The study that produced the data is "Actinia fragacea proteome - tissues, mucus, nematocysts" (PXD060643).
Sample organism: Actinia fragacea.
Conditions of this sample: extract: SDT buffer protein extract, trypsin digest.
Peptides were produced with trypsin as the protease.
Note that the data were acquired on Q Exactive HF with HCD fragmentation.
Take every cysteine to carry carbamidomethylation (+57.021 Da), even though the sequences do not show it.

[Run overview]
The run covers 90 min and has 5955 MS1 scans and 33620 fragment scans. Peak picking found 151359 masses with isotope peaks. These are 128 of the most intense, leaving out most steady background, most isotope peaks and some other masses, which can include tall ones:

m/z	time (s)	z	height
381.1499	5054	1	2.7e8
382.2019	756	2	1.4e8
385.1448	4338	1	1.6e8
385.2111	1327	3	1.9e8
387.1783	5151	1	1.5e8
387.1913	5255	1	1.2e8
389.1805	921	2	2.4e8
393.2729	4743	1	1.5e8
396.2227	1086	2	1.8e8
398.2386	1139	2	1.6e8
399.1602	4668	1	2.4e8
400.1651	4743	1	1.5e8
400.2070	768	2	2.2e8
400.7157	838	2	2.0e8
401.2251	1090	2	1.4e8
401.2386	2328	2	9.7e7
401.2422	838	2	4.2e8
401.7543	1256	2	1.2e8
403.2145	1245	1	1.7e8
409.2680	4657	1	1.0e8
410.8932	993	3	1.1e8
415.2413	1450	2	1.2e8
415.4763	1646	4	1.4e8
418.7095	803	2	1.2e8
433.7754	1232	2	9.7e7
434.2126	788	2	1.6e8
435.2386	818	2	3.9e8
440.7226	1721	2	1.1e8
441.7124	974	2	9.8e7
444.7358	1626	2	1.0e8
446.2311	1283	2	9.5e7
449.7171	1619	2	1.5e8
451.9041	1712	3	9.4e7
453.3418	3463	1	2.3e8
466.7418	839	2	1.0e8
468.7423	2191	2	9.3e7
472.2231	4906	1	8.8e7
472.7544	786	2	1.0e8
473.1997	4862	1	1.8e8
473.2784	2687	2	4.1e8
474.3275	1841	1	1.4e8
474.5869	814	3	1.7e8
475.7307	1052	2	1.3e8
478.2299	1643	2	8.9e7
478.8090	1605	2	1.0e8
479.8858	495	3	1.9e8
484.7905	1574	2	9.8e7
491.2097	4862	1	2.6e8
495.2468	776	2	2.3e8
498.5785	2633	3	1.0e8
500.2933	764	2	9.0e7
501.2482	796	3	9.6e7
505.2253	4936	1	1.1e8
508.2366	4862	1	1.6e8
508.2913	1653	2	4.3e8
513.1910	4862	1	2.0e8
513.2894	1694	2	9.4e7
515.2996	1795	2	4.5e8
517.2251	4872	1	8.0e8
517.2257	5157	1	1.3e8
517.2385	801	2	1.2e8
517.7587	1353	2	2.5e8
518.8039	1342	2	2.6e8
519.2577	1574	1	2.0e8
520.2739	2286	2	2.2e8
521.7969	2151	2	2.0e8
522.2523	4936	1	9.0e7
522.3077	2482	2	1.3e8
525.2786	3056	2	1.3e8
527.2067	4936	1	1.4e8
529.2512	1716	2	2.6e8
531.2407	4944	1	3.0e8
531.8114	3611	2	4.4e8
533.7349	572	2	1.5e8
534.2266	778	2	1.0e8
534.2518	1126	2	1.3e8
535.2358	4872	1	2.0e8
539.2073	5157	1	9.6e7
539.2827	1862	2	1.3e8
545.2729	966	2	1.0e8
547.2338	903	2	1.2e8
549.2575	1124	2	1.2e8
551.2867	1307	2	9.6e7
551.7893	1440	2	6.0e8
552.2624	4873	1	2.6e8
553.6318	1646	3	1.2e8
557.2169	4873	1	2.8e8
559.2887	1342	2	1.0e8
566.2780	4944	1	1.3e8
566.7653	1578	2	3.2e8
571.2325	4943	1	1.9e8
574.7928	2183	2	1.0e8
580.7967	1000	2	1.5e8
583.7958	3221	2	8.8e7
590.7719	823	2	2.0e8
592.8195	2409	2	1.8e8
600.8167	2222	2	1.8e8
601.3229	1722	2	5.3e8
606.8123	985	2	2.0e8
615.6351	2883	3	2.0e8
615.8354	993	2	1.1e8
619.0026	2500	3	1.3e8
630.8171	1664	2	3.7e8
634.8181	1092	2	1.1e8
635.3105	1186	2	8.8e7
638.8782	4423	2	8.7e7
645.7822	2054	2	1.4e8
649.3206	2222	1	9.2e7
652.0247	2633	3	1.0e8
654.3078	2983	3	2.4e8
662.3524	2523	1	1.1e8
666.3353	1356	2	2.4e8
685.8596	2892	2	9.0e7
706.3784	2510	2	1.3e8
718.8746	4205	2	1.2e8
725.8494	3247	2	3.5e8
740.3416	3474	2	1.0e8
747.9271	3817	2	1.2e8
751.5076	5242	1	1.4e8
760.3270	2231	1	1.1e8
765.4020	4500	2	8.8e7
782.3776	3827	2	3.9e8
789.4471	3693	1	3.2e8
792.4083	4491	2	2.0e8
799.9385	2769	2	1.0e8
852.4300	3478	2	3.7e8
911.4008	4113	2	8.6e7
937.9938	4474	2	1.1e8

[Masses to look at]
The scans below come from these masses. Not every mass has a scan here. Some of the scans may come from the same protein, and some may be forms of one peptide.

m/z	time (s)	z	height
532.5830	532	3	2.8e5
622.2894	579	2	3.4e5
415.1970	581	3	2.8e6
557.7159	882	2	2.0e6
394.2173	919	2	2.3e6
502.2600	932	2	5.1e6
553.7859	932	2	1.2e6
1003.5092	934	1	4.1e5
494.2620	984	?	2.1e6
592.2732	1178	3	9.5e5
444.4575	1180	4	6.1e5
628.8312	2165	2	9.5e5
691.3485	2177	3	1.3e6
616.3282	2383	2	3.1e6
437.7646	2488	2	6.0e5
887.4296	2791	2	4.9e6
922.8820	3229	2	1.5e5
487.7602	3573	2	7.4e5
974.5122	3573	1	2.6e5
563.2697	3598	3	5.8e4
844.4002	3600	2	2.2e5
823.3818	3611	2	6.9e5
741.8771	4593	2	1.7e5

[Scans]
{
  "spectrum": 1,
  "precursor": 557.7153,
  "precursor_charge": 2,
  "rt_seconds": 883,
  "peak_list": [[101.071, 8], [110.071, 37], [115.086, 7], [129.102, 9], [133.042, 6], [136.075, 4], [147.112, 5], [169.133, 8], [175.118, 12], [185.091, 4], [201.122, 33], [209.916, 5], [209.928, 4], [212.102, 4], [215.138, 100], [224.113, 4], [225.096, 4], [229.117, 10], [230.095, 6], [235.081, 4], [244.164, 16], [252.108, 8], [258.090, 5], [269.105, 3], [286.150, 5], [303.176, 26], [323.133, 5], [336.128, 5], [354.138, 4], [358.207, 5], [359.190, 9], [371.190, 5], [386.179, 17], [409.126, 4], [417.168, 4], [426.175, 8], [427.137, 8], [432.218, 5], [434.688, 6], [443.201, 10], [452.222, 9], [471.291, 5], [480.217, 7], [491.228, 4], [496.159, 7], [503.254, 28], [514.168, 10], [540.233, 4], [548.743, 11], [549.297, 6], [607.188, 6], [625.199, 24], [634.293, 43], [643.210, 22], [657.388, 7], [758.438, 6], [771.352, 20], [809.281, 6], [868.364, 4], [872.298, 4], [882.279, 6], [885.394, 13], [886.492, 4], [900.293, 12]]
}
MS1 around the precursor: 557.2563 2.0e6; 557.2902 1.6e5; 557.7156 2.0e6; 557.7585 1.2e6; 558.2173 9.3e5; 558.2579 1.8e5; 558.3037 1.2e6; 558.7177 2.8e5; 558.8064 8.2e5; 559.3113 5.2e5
Peak labels:
215.14  y2 +PV
427.14  b3 +ECH
514.17  b4 +S
643.21  b5 +E
900.29  b7 +PC
409.13  b3-H2O
496.16  b4-H2O
625.20  b5-H2O
882.28  b7-H2O
872.30  a7
336.13  int(HSE-H2O)
354.14  int(HSE)
110.07  immonium H
133.04  immonium C(cam)
Candidate peptides:
#1 ECHSEPCPV (prob. 98%)
Source protein: Uncharacterized protein LOC116296163 isoform X1 (LOC116296163, A0A6P8I4Z4, Actinia tenebrosa)

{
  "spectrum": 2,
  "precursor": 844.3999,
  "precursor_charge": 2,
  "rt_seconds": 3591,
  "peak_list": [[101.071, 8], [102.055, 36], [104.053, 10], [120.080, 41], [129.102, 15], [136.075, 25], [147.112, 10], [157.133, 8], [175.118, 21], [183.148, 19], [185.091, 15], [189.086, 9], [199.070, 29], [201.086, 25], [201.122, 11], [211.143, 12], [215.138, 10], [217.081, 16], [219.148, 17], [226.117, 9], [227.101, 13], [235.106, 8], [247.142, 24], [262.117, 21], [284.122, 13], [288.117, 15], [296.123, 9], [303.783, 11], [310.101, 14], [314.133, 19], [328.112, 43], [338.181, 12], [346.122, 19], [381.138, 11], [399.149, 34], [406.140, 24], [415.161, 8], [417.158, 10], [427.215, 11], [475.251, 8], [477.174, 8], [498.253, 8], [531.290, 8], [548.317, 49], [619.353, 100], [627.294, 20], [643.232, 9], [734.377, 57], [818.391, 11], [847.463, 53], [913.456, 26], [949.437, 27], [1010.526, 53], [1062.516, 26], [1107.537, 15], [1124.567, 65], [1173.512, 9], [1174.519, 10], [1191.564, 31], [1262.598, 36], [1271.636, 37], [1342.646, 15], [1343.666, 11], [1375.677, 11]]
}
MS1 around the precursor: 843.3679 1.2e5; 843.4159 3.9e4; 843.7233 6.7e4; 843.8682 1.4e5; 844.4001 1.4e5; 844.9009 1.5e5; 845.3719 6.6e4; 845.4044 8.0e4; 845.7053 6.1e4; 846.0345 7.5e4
Peak labels:
175.12  y1 +R
338.18  y2 +Y
548.32  y4 +PI
619.35  y5 +A
734.38  y6 +D
847.46  y7 +L
1010.53  y8 +Y
1124.57  y9 +N
1271.64  y10 +F
217.08  b2 +ES
346.12  b3 +E
417.16  b4 +A
531.29  y4-NH3
1107.54  y9-NH3
199.07  b2-H2O
328.11  b3-H2O
399.15  b4-H2O
102.06  a1
189.09  a2
183.15  int(PI-CO)
201.09  int(EA)
211.14  int(PI)
262.12  int(FN)
284.12  int(DAP)
288.12  int(SEA)
120.08  immonium F
136.08  immonium Y
Candidate peptides:
#1 ESEAFNYLDAPIYR (prob. 99%)
Source protein: Pyruvate dehydrogenase E1 component subunit beta (LOC116303270, A0A6P8IP33, Actinia tenebrosa)

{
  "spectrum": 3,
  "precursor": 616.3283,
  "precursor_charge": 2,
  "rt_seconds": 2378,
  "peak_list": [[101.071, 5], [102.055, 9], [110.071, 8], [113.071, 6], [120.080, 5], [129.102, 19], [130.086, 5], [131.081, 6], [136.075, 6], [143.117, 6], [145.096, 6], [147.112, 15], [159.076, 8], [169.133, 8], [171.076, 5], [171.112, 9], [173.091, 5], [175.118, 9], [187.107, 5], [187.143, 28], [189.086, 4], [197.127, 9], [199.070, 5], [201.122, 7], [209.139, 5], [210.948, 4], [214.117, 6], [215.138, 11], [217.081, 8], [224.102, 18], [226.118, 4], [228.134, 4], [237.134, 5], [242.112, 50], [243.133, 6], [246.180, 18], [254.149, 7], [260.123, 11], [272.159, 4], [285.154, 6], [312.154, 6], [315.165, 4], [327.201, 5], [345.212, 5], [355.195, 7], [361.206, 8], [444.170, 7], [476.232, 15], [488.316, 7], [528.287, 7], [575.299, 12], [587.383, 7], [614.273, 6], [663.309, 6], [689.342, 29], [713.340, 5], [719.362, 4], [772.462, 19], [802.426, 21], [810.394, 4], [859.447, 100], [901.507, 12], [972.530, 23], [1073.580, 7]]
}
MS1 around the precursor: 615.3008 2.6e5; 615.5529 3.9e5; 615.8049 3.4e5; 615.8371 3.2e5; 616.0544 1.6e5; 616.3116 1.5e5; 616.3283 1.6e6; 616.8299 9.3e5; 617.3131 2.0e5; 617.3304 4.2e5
Peak labels:
147.11  y1 +K
246.18  y2 +V
361.21  y3 +D
476.23  y4 +D
575.30  y5 +V
689.34  y6 +N
802.43  y7 +L
859.45  y8 +G
972.53  y9 +L
1073.58  y10 +T
159.08  b2 +AS
260.12  b3 +T
129.10  y1-H2O
130.09  y1-NH3
528.29  y10-H2O²⁺
242.11  b3-H2O
355.20  b4-H2O
131.08  a2
143.12  int(LG-CO)
171.08  int(ST-H2O)
171.11  int(LG)
187.14  int(TL-CO)
189.09  int(ST)
197.13  int(TL-H2O)
214.12  int(NV)
215.14  int(TL)
228.13  int(LN)
254.15  int(TLG-H2O)
272.16  int(TLG)
285.15  int(GLN)
327.20  int(LNV)
444.17  int(NVDD)
Candidate peptides:
#1 ASTLGLNVDDVK (prob. 99%)
Source protein: Uncharacterized protein LOC116289999 (LOC116289999, A0A6P8HJQ9, Actinia tenebrosa)

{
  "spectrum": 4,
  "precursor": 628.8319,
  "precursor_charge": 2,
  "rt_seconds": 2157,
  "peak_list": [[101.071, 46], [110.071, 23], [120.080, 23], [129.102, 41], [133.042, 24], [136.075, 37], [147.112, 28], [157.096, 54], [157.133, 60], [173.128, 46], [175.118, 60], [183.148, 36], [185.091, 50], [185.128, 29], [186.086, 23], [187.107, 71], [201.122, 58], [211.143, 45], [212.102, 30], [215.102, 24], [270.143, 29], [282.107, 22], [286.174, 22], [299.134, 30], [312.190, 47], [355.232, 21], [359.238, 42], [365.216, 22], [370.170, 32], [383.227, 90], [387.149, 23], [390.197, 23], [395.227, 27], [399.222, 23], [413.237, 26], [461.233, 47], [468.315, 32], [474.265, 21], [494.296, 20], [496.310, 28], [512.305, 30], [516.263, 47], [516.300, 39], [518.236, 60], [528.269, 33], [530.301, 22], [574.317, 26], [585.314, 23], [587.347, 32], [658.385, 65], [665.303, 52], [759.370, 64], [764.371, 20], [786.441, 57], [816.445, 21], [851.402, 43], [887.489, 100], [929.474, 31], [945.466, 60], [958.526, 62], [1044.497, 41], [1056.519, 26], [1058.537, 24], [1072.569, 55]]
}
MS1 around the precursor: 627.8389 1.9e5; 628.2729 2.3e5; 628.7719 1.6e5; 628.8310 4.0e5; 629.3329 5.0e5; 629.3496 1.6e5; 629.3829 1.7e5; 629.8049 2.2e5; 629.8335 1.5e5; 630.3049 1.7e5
Peak labels:
175.12  y1 +R
359.24  y3 +LA
887.49  y8
958.53  y9 +A
1072.57  y10 +N
585.31  y11²⁺ +P
185.09  b2 +SP
299.13  b3 +N
370.17  b4 +A
282.11  b3-NH3
157.10  a2
101.07  immonium Q
Candidate peptides:
#1 SPNASQALELAR (prob. 99%)
Source protein: ATPase family AAA domain-containing protein 3-like (LOC116308275, A0A6P8JDE1, Actinia tenebrosa)

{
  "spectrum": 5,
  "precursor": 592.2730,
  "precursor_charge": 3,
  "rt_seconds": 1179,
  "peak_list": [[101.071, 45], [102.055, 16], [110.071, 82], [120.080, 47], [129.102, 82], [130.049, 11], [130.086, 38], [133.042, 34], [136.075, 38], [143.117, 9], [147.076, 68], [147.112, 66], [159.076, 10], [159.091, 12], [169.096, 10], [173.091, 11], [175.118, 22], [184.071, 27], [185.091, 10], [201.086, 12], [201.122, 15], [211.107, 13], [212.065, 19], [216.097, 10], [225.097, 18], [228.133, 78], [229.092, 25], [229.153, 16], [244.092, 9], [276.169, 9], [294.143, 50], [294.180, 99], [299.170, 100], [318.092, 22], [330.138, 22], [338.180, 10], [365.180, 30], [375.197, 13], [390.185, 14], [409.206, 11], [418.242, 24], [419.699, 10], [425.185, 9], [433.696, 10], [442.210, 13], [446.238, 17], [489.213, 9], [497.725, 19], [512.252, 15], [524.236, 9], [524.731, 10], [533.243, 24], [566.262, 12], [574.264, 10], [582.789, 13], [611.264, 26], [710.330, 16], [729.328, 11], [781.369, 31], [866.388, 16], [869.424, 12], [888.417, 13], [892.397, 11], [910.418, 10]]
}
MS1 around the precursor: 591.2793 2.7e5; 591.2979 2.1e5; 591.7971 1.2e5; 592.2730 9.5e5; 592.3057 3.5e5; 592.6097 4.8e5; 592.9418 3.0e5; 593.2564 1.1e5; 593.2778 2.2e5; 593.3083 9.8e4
Peak labels:
147.11  y1 +K
294.18  y2 +F
409.21  y3 +D
524.24  y4 +D
611.26  y5 +S
710.33  y6 +V
781.37  y7 +A
229.09  b2 +NN
566.26  b5 +SHL
729.33  b6 +Y
866.39  b7 +H
433.70  b7²⁺
497.73  b8²⁺ +Q
533.24  b9²⁺ +A
129.10  y1-H2O
130.09  y1-NH3
276.17  y2-H2O
892.40  y8-NH3
212.07  b2-NH3
425.19  b7-NH3²⁺
489.21  b8-NH3²⁺
524.73  b9-NH3²⁺
574.26  b10-NH3²⁺
225.10  int(SH)
299.17  int(QAV)
318.09  int(SDD)
338.18  int(SHL)
101.07  immonium Q
110.07  immonium H
120.08  immonium F
136.08  immonium Y
Candidate peptides:
#1 NNSHLYHQAVSDDFK (prob. 99%)
Source protein: Dihydrolipoyl dehydrogenase (LOC116287806, A0A6P8H1U8, Actinia tenebrosa)

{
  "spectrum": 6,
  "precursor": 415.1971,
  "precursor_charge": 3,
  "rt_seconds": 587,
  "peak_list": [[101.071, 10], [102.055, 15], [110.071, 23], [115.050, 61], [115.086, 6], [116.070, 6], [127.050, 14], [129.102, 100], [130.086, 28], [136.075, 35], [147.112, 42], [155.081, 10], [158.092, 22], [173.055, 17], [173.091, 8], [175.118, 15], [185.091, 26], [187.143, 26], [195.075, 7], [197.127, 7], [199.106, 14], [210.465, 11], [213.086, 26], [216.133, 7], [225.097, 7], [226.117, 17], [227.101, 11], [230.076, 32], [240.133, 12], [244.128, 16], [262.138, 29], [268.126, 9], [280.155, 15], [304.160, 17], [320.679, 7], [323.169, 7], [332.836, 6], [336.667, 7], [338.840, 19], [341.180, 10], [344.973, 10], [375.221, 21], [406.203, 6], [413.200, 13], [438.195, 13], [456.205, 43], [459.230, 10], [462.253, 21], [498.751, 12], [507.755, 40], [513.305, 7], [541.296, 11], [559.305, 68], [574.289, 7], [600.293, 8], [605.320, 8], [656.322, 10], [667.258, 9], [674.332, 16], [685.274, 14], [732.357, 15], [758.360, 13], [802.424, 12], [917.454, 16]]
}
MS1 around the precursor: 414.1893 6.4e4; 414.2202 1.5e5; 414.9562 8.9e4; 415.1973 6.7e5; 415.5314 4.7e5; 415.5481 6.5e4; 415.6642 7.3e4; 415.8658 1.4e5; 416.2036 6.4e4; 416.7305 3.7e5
Peak labels:
147.11  y1 +K
262.14  y2 +D
375.22  y3 +L
462.25  y4 +S
559.31  y5 +P
280.16  y5²⁺
674.33  y6 +D
802.42  y7 +K
917.45  y8 +D
459.23  y8²⁺
507.76  y9²⁺ +P
338.84  y9³⁺
115.05  b2 +GG
230.08  b3 +D
685.27  b7
129.10  y1-H2O
130.09  y1-NH3
244.13  y2-H2O
541.30  y5-H2O
656.32  y6-H2O
498.75  y9-H2O²⁺
667.26  b7-H2O
173.06  int(GD)
185.09  int(PS)
213.09  int(DP)
341.18  int(PDK)
413.20  int(DPSL)
456.21  int(DPDK)
Candidate peptides:
#1 GGDPDKDPSLDK (prob. 99%)
Source protein: NADH dehydrogenase [ubiquinone] 1 beta subcomplex subunit 8, mitochondrial-like (LOC116288201, A0A6P8HE19, Actinia tenebrosa)

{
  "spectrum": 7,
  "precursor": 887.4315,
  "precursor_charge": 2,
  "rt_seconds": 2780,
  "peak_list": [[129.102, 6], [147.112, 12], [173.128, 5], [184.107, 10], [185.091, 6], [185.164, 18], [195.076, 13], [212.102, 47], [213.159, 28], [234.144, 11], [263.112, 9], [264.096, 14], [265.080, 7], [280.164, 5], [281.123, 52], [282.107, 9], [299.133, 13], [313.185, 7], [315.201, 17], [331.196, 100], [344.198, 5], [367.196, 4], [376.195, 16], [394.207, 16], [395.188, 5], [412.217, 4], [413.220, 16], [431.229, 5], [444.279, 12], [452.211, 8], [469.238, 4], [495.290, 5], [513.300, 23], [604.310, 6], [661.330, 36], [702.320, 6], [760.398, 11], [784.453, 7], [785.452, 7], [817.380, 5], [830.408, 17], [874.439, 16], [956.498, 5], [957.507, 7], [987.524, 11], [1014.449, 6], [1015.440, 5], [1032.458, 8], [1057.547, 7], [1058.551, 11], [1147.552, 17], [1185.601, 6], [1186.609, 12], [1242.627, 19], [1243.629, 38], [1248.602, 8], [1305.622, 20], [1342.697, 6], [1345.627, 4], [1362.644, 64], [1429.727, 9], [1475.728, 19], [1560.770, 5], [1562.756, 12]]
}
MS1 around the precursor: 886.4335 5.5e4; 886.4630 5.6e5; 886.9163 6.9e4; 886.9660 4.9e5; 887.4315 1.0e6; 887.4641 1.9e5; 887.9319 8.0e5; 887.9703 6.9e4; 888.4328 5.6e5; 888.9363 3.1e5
Peak labels:
147.11  y1 +K
234.14  y2 +S
331.20  y3 +P
444.28  y4 +I
604.31  y5 +C
661.33  y6 +G
760.40  y7 +V
874.44  y8 +N
987.52  y9 +L
1147.55  y10 +C
1248.60  y11 +T
1305.62  y12 +G
1362.64  y13 +G
1475.73  y14 +L
1562.76  y15 +S
830.41  y16²⁺ +P
212.10  b2 +NP
299.13  b3 +S
412.22  b4 +L
469.24  b5 +G
129.10  y1-H2O
313.19  y3-H2O
1345.63  y13-NH3
195.08  b2-NH3
281.12  b3-H2O
282.11  b3-NH3
394.21  b4-H2O
395.19  b4-NH3
452.21  b5-NH3
184.11  a2
185.09  int(PS)
Candidate peptides:
#1 NPSLGGTCLNVGCIPSK (prob. 99%)
Source protein: Dihydrolipoyl dehydrogenase (LOC116287806, A0A6P8H1U8, Actinia tenebrosa)
Likely interfering peptide: VIMSVGGATGDGTLPTPAK, charge 2, m/z 886.46; its peaks: b2 213.16, y3 315.20, b3 344.20, b4 431.23, y5 513.30, y8 784.45, y10 956.50, y11 1057.55, y13 1185.60, y14 1242.63

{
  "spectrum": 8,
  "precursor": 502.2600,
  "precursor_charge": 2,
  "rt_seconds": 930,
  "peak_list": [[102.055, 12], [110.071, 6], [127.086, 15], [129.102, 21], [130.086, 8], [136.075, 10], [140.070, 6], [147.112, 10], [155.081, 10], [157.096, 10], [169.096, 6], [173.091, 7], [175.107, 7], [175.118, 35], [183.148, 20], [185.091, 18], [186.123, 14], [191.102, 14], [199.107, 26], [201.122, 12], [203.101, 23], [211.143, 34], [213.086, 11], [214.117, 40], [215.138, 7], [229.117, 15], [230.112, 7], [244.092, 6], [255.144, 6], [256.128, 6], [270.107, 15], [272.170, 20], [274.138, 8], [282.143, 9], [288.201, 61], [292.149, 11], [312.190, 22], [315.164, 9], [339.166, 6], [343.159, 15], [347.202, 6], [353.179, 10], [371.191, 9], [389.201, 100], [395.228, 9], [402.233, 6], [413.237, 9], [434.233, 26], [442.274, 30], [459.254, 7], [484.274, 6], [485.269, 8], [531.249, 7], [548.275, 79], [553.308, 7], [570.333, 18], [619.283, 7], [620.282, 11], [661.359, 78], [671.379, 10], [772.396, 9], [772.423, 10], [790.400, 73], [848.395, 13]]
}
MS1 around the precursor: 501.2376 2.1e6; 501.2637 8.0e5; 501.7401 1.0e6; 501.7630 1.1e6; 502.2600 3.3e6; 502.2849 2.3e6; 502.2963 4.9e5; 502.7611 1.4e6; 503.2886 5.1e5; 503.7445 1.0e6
Peak labels:
175.12  y1 +R
347.20  y3 +TA
434.23  y4 +S
548.28  y5 +N
661.36  y6 +L
790.40  y7 +E
214.12  b3 +GGV
343.16  b4 +E
531.25  y5-NH3
772.40  y7-H2O
186.12  a3
315.16  a4
102.06  immonium E
Candidate peptides:
#1 GGVELNSTAR (prob. 99%)
Source protein: RNA-binding protein 39-like isoform X1 (LOC116292470, A0A6P8HSK7, Actinia tenebrosa)

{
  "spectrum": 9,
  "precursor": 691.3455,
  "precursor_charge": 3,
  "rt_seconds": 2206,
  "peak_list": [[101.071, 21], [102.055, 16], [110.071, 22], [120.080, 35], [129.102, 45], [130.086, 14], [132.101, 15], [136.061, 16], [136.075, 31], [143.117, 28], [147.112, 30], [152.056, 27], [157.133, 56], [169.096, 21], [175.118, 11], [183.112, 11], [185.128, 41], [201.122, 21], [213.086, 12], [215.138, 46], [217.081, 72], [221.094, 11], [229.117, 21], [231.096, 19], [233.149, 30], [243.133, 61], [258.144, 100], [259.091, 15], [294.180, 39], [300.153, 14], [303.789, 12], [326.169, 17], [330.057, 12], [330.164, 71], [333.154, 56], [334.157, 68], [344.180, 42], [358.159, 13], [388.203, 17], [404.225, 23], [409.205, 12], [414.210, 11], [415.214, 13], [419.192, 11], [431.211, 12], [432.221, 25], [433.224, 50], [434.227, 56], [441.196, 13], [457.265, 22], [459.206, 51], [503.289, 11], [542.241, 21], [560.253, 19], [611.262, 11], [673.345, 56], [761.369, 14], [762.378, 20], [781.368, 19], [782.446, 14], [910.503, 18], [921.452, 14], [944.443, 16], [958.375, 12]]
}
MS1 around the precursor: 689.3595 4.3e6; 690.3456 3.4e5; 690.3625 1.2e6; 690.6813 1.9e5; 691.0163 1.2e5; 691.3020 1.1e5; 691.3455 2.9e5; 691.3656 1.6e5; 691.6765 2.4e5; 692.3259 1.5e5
Compared with scan 5, the neutral mass is about 297.22 Da heavier. The peaks in common include that scan's y1, y2, y3, y5 and y7.
Peak labels:
147.11  y1 +K
294.18  y2 +F
409.21  y3 +D
611.26  y5 +SD
781.37  y7 +AV
944.44  y16²⁺
185.13  b2 +AL
129.10  y1-H2O
130.09  y1-NH3
157.13  a2
258.14  int(AVS)
414.21  int(HLY)
101.07  immonium Q
110.07  immonium H
120.08  immonium F
136.08  immonium Y
Candidate peptides:
#1 ALLNNSHLYHQAVSDDFK (prob. 90%)
Source protein: Dihydrolipoyl dehydrogenase (LOC116287806, A0A6P8H1U8, Actinia tenebrosa)

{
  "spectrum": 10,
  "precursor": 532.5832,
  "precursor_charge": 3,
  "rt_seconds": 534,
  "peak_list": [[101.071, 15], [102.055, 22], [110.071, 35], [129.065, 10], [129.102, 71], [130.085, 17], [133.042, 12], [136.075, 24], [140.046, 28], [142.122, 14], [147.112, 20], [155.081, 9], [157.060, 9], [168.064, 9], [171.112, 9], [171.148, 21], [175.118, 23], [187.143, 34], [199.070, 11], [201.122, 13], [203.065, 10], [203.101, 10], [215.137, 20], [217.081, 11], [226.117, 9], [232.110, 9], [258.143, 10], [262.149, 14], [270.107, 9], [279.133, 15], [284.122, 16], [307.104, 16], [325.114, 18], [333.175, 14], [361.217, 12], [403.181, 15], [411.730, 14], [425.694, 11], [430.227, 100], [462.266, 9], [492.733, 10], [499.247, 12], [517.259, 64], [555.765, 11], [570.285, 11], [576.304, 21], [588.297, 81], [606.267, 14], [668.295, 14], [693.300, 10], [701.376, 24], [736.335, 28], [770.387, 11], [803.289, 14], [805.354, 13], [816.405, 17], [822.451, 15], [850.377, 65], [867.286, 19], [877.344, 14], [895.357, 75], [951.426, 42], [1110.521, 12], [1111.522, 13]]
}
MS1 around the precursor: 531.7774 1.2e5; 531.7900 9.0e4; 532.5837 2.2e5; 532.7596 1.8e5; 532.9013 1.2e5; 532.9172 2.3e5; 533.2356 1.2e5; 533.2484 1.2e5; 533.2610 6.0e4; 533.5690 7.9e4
Peak labels:
147.11  y1 +K
333.18  y3 +GE
430.23  y4 +P
517.26  y5 +S
588.30  y6 +A
701.38  y7 +L
816.41  y8 +D
258.14  b2 +KE
606.27  b6
693.30  b7 +S
895.36  b9 +SD
129.10  y1-H2O
130.09  y1-NH3
499.25  y5-H2O
570.29  y6-H2O
877.34  b9-H2O
284.12  int(PGE)
403.18  int(SSDL)
102.06  immonium E
Candidate peptides:
#1 KESSSSSSDLASPGEK (prob. 99%)
Source protein: Uncharacterized protein LOC116299424 (LOC116299424, A0A6P8I5U3, Actinia tenebrosa)

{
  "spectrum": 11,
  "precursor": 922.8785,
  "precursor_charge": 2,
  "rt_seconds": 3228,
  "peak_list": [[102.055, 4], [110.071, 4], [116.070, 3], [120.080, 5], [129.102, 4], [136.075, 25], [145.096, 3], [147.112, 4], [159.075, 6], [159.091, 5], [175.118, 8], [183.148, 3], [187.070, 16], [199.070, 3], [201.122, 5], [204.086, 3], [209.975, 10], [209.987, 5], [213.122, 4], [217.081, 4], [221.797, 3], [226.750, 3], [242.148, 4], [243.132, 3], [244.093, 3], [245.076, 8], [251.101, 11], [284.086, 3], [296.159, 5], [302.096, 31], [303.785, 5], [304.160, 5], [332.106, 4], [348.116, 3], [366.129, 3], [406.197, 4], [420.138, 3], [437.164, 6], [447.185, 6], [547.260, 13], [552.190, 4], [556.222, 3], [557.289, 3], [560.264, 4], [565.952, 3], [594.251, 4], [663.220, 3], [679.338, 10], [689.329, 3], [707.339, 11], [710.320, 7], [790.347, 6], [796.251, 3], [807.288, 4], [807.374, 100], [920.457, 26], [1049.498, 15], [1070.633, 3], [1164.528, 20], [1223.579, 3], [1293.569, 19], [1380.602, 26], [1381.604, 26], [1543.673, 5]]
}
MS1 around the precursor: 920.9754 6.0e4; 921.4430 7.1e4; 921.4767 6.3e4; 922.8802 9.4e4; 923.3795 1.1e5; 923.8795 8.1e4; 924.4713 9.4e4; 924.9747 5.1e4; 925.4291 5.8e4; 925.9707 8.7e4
Peak labels:
175.12  y1 +R
304.16  y2 +E
547.26  y4 +GW
710.32  y5 +Y
807.37  y6 +P
920.46  y7 +L
1049.50  y8 +E
1164.53  y9 +D
1293.57  y10 +E
1380.60  y11 +S
1543.67  y12 +Y
187.07  b2 +GE
302.10  b3 +D
552.19  b5 +YS
790.35  y6-NH3
284.09  b3-H2O
663.22  b6-H2O
159.08  a2
199.07  int(SE-H2O)
217.08  int(SE)
243.13  int(EL)
245.08  int(ED)
251.10  int(YS)
332.11  int(SED)
348.12  int(DYS-H2O)
366.13  int(DYS)
102.06  immonium E
136.08  immonium Y
159.09  immonium W
1381.60  y11+i
Candidate peptides:
#1 GEDYSEDELPYGWER (prob. 99%)
Source protein: Membrane-associated guanylate kinase, WW and PDZ domain-containing protein 3-like (LOC116295259, A0A6P8HTZ1, Actinia tenebrosa)

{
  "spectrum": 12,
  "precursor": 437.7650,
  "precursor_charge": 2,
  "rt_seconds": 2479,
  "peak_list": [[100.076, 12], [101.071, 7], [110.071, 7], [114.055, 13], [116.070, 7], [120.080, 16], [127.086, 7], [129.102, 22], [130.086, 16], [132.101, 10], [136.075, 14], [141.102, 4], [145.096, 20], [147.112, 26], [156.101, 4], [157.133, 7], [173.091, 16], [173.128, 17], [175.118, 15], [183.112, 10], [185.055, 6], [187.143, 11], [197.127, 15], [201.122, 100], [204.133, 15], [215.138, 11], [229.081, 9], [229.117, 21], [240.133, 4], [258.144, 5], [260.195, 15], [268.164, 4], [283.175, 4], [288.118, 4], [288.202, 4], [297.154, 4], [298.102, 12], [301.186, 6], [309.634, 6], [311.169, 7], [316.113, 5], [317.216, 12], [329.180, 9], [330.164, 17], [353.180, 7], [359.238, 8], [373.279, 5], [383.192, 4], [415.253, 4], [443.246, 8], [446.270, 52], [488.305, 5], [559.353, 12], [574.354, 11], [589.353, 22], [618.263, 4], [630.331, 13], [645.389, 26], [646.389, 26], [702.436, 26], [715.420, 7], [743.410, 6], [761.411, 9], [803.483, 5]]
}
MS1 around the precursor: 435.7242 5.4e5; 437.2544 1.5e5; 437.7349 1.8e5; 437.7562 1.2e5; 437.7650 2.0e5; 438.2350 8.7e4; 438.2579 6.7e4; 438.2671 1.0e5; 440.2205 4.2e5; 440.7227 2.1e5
Peak labels:
147.11  y1 +K
260.20  y2 +I
373.28  y3 +I
488.31  y4 +D
589.35  y5 +T
702.44  y6 +L
803.48  y7 +T
173.09  b2 +AT
129.10  y1-H2O
130.09  y1-NH3
268.16  b3-H2O
145.10  a2
Candidate peptides:
#1 ATLTDIIK (prob. 99%)
Source protein: Vacuolar protein sorting-associated protein 13A-like (LOC116293259, A0A6P8HV15, Actinia tenebrosa)

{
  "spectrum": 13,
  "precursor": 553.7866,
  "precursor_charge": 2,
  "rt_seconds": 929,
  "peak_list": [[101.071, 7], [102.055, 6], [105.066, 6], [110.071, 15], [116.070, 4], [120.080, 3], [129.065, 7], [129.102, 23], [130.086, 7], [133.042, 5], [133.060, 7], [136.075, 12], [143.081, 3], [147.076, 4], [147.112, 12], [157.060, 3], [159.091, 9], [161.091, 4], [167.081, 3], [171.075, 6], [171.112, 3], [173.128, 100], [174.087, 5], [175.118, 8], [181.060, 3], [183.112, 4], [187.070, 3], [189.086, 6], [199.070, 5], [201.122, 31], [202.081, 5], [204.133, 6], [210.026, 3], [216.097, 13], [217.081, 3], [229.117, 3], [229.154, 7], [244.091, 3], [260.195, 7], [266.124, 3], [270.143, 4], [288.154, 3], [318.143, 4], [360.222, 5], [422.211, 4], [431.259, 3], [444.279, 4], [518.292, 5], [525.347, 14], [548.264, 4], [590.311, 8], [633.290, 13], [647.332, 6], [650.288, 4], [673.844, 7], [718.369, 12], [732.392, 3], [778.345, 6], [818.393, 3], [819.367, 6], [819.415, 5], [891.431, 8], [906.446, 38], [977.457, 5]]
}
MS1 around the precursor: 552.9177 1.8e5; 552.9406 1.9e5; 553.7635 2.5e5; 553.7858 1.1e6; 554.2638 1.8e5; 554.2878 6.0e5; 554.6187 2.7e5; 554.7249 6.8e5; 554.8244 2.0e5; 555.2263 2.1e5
Peak labels:
147.11  y1 +K
260.20  y2 +L
590.31  y5 +SQD
718.37  y6 +Q
819.42  y7 +T
906.45  y8 +S
201.12  b2 +SL
288.15  b3 +S
129.10  y1-H2O
130.09  y1-NH3
183.11  b2-H2O
270.14  b3-H2O
173.13  a2
161.09  int(ST-CO)
171.08  int(ST-H2O)
189.09  int(ST)
216.10  int(QS)
229.12  int(DL)
244.09  int(QD)
101.07  immonium Q
Candidate peptides:
#1 SLSTQSQDLK (prob. 99%)
Source protein: Uncharacterized protein LOC116289999 (LOC116289999, A0A6P8HJQ9, Actinia tenebrosa)

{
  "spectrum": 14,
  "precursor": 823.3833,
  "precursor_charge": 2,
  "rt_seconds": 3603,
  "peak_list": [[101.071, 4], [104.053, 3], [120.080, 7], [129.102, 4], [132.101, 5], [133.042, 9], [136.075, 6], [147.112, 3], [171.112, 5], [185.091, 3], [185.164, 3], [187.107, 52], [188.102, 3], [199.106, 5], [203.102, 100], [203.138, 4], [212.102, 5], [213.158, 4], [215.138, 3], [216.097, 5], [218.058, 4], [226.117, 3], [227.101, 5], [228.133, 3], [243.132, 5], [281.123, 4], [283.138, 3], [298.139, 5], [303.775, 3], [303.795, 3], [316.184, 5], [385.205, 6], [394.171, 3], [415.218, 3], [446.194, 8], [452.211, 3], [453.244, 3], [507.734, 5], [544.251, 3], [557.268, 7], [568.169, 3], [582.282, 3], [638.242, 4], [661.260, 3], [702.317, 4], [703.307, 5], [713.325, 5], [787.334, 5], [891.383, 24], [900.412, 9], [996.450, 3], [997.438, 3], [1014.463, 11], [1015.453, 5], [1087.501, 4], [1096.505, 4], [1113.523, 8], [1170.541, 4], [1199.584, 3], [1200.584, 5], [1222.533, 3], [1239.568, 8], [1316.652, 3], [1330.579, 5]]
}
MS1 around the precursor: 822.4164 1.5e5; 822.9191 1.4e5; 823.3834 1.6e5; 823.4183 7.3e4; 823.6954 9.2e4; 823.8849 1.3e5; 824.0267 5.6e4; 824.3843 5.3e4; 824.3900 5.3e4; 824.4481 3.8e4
Against scan 7, this peptide measures about 128.10 Da lighter. The peaks in common include that scan's b2. Shifted by that mass: that scan's y3 to 203.10 (y2 here), y4 to 316.18 (y3 here).
Peak labels:
203.10  y2 +PS
316.18  y3 +I
212.10  b2 +NP
787.33  b8
900.41  b9 +L
1014.46  b10 +N
1113.52  b11 +V
1170.54  b12 +G
1330.58  b13 +C
185.09  y2-H2O
281.12  b3-H2O
452.21  b5-NH3
996.45  b10-H2O
997.44  b10-NH3
1096.51  b11-NH3
216.10  int(GGT)
228.13  int(LGG)
133.04  immonium C(cam)
Candidate peptides:
#1 NPSLGGTCLNVGCIPS (prob. 99%)
Source protein: Dihydrolipoyl dehydrogenase (LOC116287806, A0A6P8H1U8, Actinia tenebrosa)

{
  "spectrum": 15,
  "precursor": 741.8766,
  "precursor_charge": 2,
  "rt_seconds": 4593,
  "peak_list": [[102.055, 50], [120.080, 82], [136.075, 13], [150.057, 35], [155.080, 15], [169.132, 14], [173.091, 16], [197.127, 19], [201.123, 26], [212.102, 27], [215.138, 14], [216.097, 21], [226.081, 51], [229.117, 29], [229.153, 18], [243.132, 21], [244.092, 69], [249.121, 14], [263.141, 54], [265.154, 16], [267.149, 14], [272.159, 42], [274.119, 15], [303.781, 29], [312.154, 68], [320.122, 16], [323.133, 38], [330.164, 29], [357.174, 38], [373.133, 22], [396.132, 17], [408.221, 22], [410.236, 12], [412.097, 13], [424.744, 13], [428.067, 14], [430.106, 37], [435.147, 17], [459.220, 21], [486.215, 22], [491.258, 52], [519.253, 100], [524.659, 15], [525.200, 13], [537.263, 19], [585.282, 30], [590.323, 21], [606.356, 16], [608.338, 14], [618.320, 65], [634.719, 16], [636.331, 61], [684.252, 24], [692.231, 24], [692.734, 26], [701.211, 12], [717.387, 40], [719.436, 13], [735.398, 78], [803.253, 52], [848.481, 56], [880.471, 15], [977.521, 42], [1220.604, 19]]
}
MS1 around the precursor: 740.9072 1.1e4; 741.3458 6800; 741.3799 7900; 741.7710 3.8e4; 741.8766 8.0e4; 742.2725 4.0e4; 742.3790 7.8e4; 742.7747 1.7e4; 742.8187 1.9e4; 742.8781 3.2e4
Peak labels:
150.06  y1 +M
263.14  y2 +I
537.26  b5
636.33  b6 +V
735.40  b7 +V
848.48  b8 +L
977.52  b9 +E
1220.60  b11 +NE
323.13  b3-H2O
519.25  b5-H2O
618.32  b6-H2O
717.39  b7-H2O
102.06  a1
608.34  a6
357.17  int(LEN)
373.13  int(ENE)
408.22  int(PNPV)
410.24  int(NPVV)
486.22  int(LENE)
606.36  int(PNPVVV)
Candidate peptides:
#1 EPNPVVVLENEIM (prob. 95%)
Source protein: Pyruvate dehydrogenase E1 component subunit beta (LOC116303270, A0A6P8IP33, Actinia tenebrosa)

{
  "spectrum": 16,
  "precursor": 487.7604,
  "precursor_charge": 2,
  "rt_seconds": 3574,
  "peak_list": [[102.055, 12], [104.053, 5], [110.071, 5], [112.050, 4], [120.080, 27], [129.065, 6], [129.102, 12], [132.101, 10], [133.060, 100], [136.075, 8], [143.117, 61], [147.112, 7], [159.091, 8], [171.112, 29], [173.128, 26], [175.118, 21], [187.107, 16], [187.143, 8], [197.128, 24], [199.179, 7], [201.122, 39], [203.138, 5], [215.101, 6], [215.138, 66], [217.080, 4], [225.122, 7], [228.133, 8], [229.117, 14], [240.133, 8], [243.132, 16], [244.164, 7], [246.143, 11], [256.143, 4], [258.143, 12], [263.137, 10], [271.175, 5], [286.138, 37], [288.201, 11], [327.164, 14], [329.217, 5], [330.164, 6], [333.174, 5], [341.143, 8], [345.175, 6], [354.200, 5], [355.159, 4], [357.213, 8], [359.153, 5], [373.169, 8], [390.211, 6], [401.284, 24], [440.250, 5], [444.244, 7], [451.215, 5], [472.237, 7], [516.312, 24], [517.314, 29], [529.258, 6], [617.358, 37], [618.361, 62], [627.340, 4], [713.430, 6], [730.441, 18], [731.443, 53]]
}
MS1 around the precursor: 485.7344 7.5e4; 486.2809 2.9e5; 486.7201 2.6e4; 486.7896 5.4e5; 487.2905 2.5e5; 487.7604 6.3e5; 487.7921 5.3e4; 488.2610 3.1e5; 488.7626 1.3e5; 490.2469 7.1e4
Peak labels:
133.06  y1 +N
246.14  y2 +L
333.17  y3 +S
171.11  b2 +GI
286.14  b3 +D
472.24  b5 +VS
529.26  b6 +G
228.13  y2-H2O
229.12  y2-NH3
143.12  a2
258.14  a3
444.24  a5
345.18  int(SGIS)
357.21  int(VSGI)
359.15  int(DVSG)
Candidate peptides:
#1 GIDVSGISLN (prob. 95%)
Source protein: Dihydrolipoyl dehydrogenase (LOC116287806, A0A6P8H1U8, Actinia tenebrosa)

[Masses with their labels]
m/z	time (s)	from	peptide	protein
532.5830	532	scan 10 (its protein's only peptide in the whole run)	KESSSSSSDLASPGEK	Uncharacterized protein LOC116299424 (A0A6P8I5U3) (rests on one peptide)
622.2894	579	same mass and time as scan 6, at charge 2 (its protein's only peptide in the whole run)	GGDPDKDPSLDK	NADH dehydrogenase [ubiquinone] 1 beta subcomplex subunit 8, mitochondrial-like (A0A6P8HE19) (rests on one peptide)
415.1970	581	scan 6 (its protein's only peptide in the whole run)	GGDPDKDPSLDK	NADH dehydrogenase [ubiquinone] 1 beta subcomplex subunit 8, mitochondrial-like (A0A6P8HE19) (rests on one peptide)
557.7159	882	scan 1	ECHSEPCPV	Uncharacterized protein LOC116296163 isoform X1 (A0A6P8I4Z4)
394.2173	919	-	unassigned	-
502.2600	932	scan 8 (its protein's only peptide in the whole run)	GGVELNSTAR	RNA-binding protein 39-like isoform X1 (A0A6P8HSK7) (rests on one peptide)
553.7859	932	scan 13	SLSTQSQDLK	Uncharacterized protein LOC116289999 (A0A6P8HJQ9)
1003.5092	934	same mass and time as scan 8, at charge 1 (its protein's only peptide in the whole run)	GGVELNSTAR	RNA-binding protein 39-like isoform X1 (A0A6P8HSK7) (rests on one peptide)
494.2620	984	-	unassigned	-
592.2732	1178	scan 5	NNSHLYHQAVSDDFK	Dihydrolipoyl dehydrogenase (A0A6P8H1U8)
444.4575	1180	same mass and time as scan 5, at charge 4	NNSHLYHQAVSDDFK	Dihydrolipoyl dehydrogenase (A0A6P8H1U8)
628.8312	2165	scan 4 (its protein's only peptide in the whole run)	SPNASQALELAR	ATPase family AAA domain-containing protein 3-like (A0A6P8JDE1) (rests on one peptide)
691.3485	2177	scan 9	ALLNNSHLYHQAVSDDFK	Dihydrolipoyl dehydrogenase (A0A6P8H1U8)
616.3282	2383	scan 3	ASTLGLNVDDVK	Uncharacterized protein LOC116289999 (A0A6P8HJQ9)
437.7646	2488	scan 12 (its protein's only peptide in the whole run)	ATLTDIIK	Vacuolar protein sorting-associated protein 13A-like (A0A6P8HV15) (rests on one peptide)
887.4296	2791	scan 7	NPSLGGTCLNVGCIPSK	Dihydrolipoyl dehydrogenase (A0A6P8H1U8)
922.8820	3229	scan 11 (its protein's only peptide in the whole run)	GEDYSEDELPYGWER	Membrane-associated guanylate kinase, WW and PDZ domain-containing protein 3-like (A0A6P8HTZ1) (rests on one peptide)
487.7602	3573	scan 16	GIDVSGISLN	Dihydrolipoyl dehydrogenase (A0A6P8H1U8)
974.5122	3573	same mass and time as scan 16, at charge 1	GIDVSGISLN	Dihydrolipoyl dehydrogenase (A0A6P8H1U8)
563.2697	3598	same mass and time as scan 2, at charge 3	ESEAFNYLDAPIYR	Pyruvate dehydrogenase E1 component subunit beta (A0A6P8IP33)
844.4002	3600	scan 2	ESEAFNYLDAPIYR	Pyruvate dehydrogenase E1 component subunit beta (A0A6P8IP33)
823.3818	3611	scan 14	NPSLGGTCLNVGCIPS	Dihydrolipoyl dehydrogenase (A0A6P8H1U8)
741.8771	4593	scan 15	EPNPVVVLENEIM	Pyruvate dehydrogenase E1 component subunit beta (A0A6P8IP33)

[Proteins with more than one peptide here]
- Scans 2 and 15: 2 peptides of Pyruvate dehydrogenase E1 component subunit beta (LOC116303270, A0A6P8IP33, Actinia tenebrosa). These scans cover residues 198-210 and 316-329 of its 365 residues.
- Scans 3 and 13: 2 peptides of Uncharacterized protein LOC116289999 (LOC116289999, A0A6P8HJQ9, Actinia tenebrosa). These scans cover residues 77-86 and 272-283 of its 287 residues.
- Scans 5, 7, 9, 14 and 16: 5 peptides of Dihydrolipoyl dehydrogenase (LOC116287806, A0A6P8H1U8, Actinia tenebrosa). These scans cover residues 75-109 and 112-121 of its 511 residues.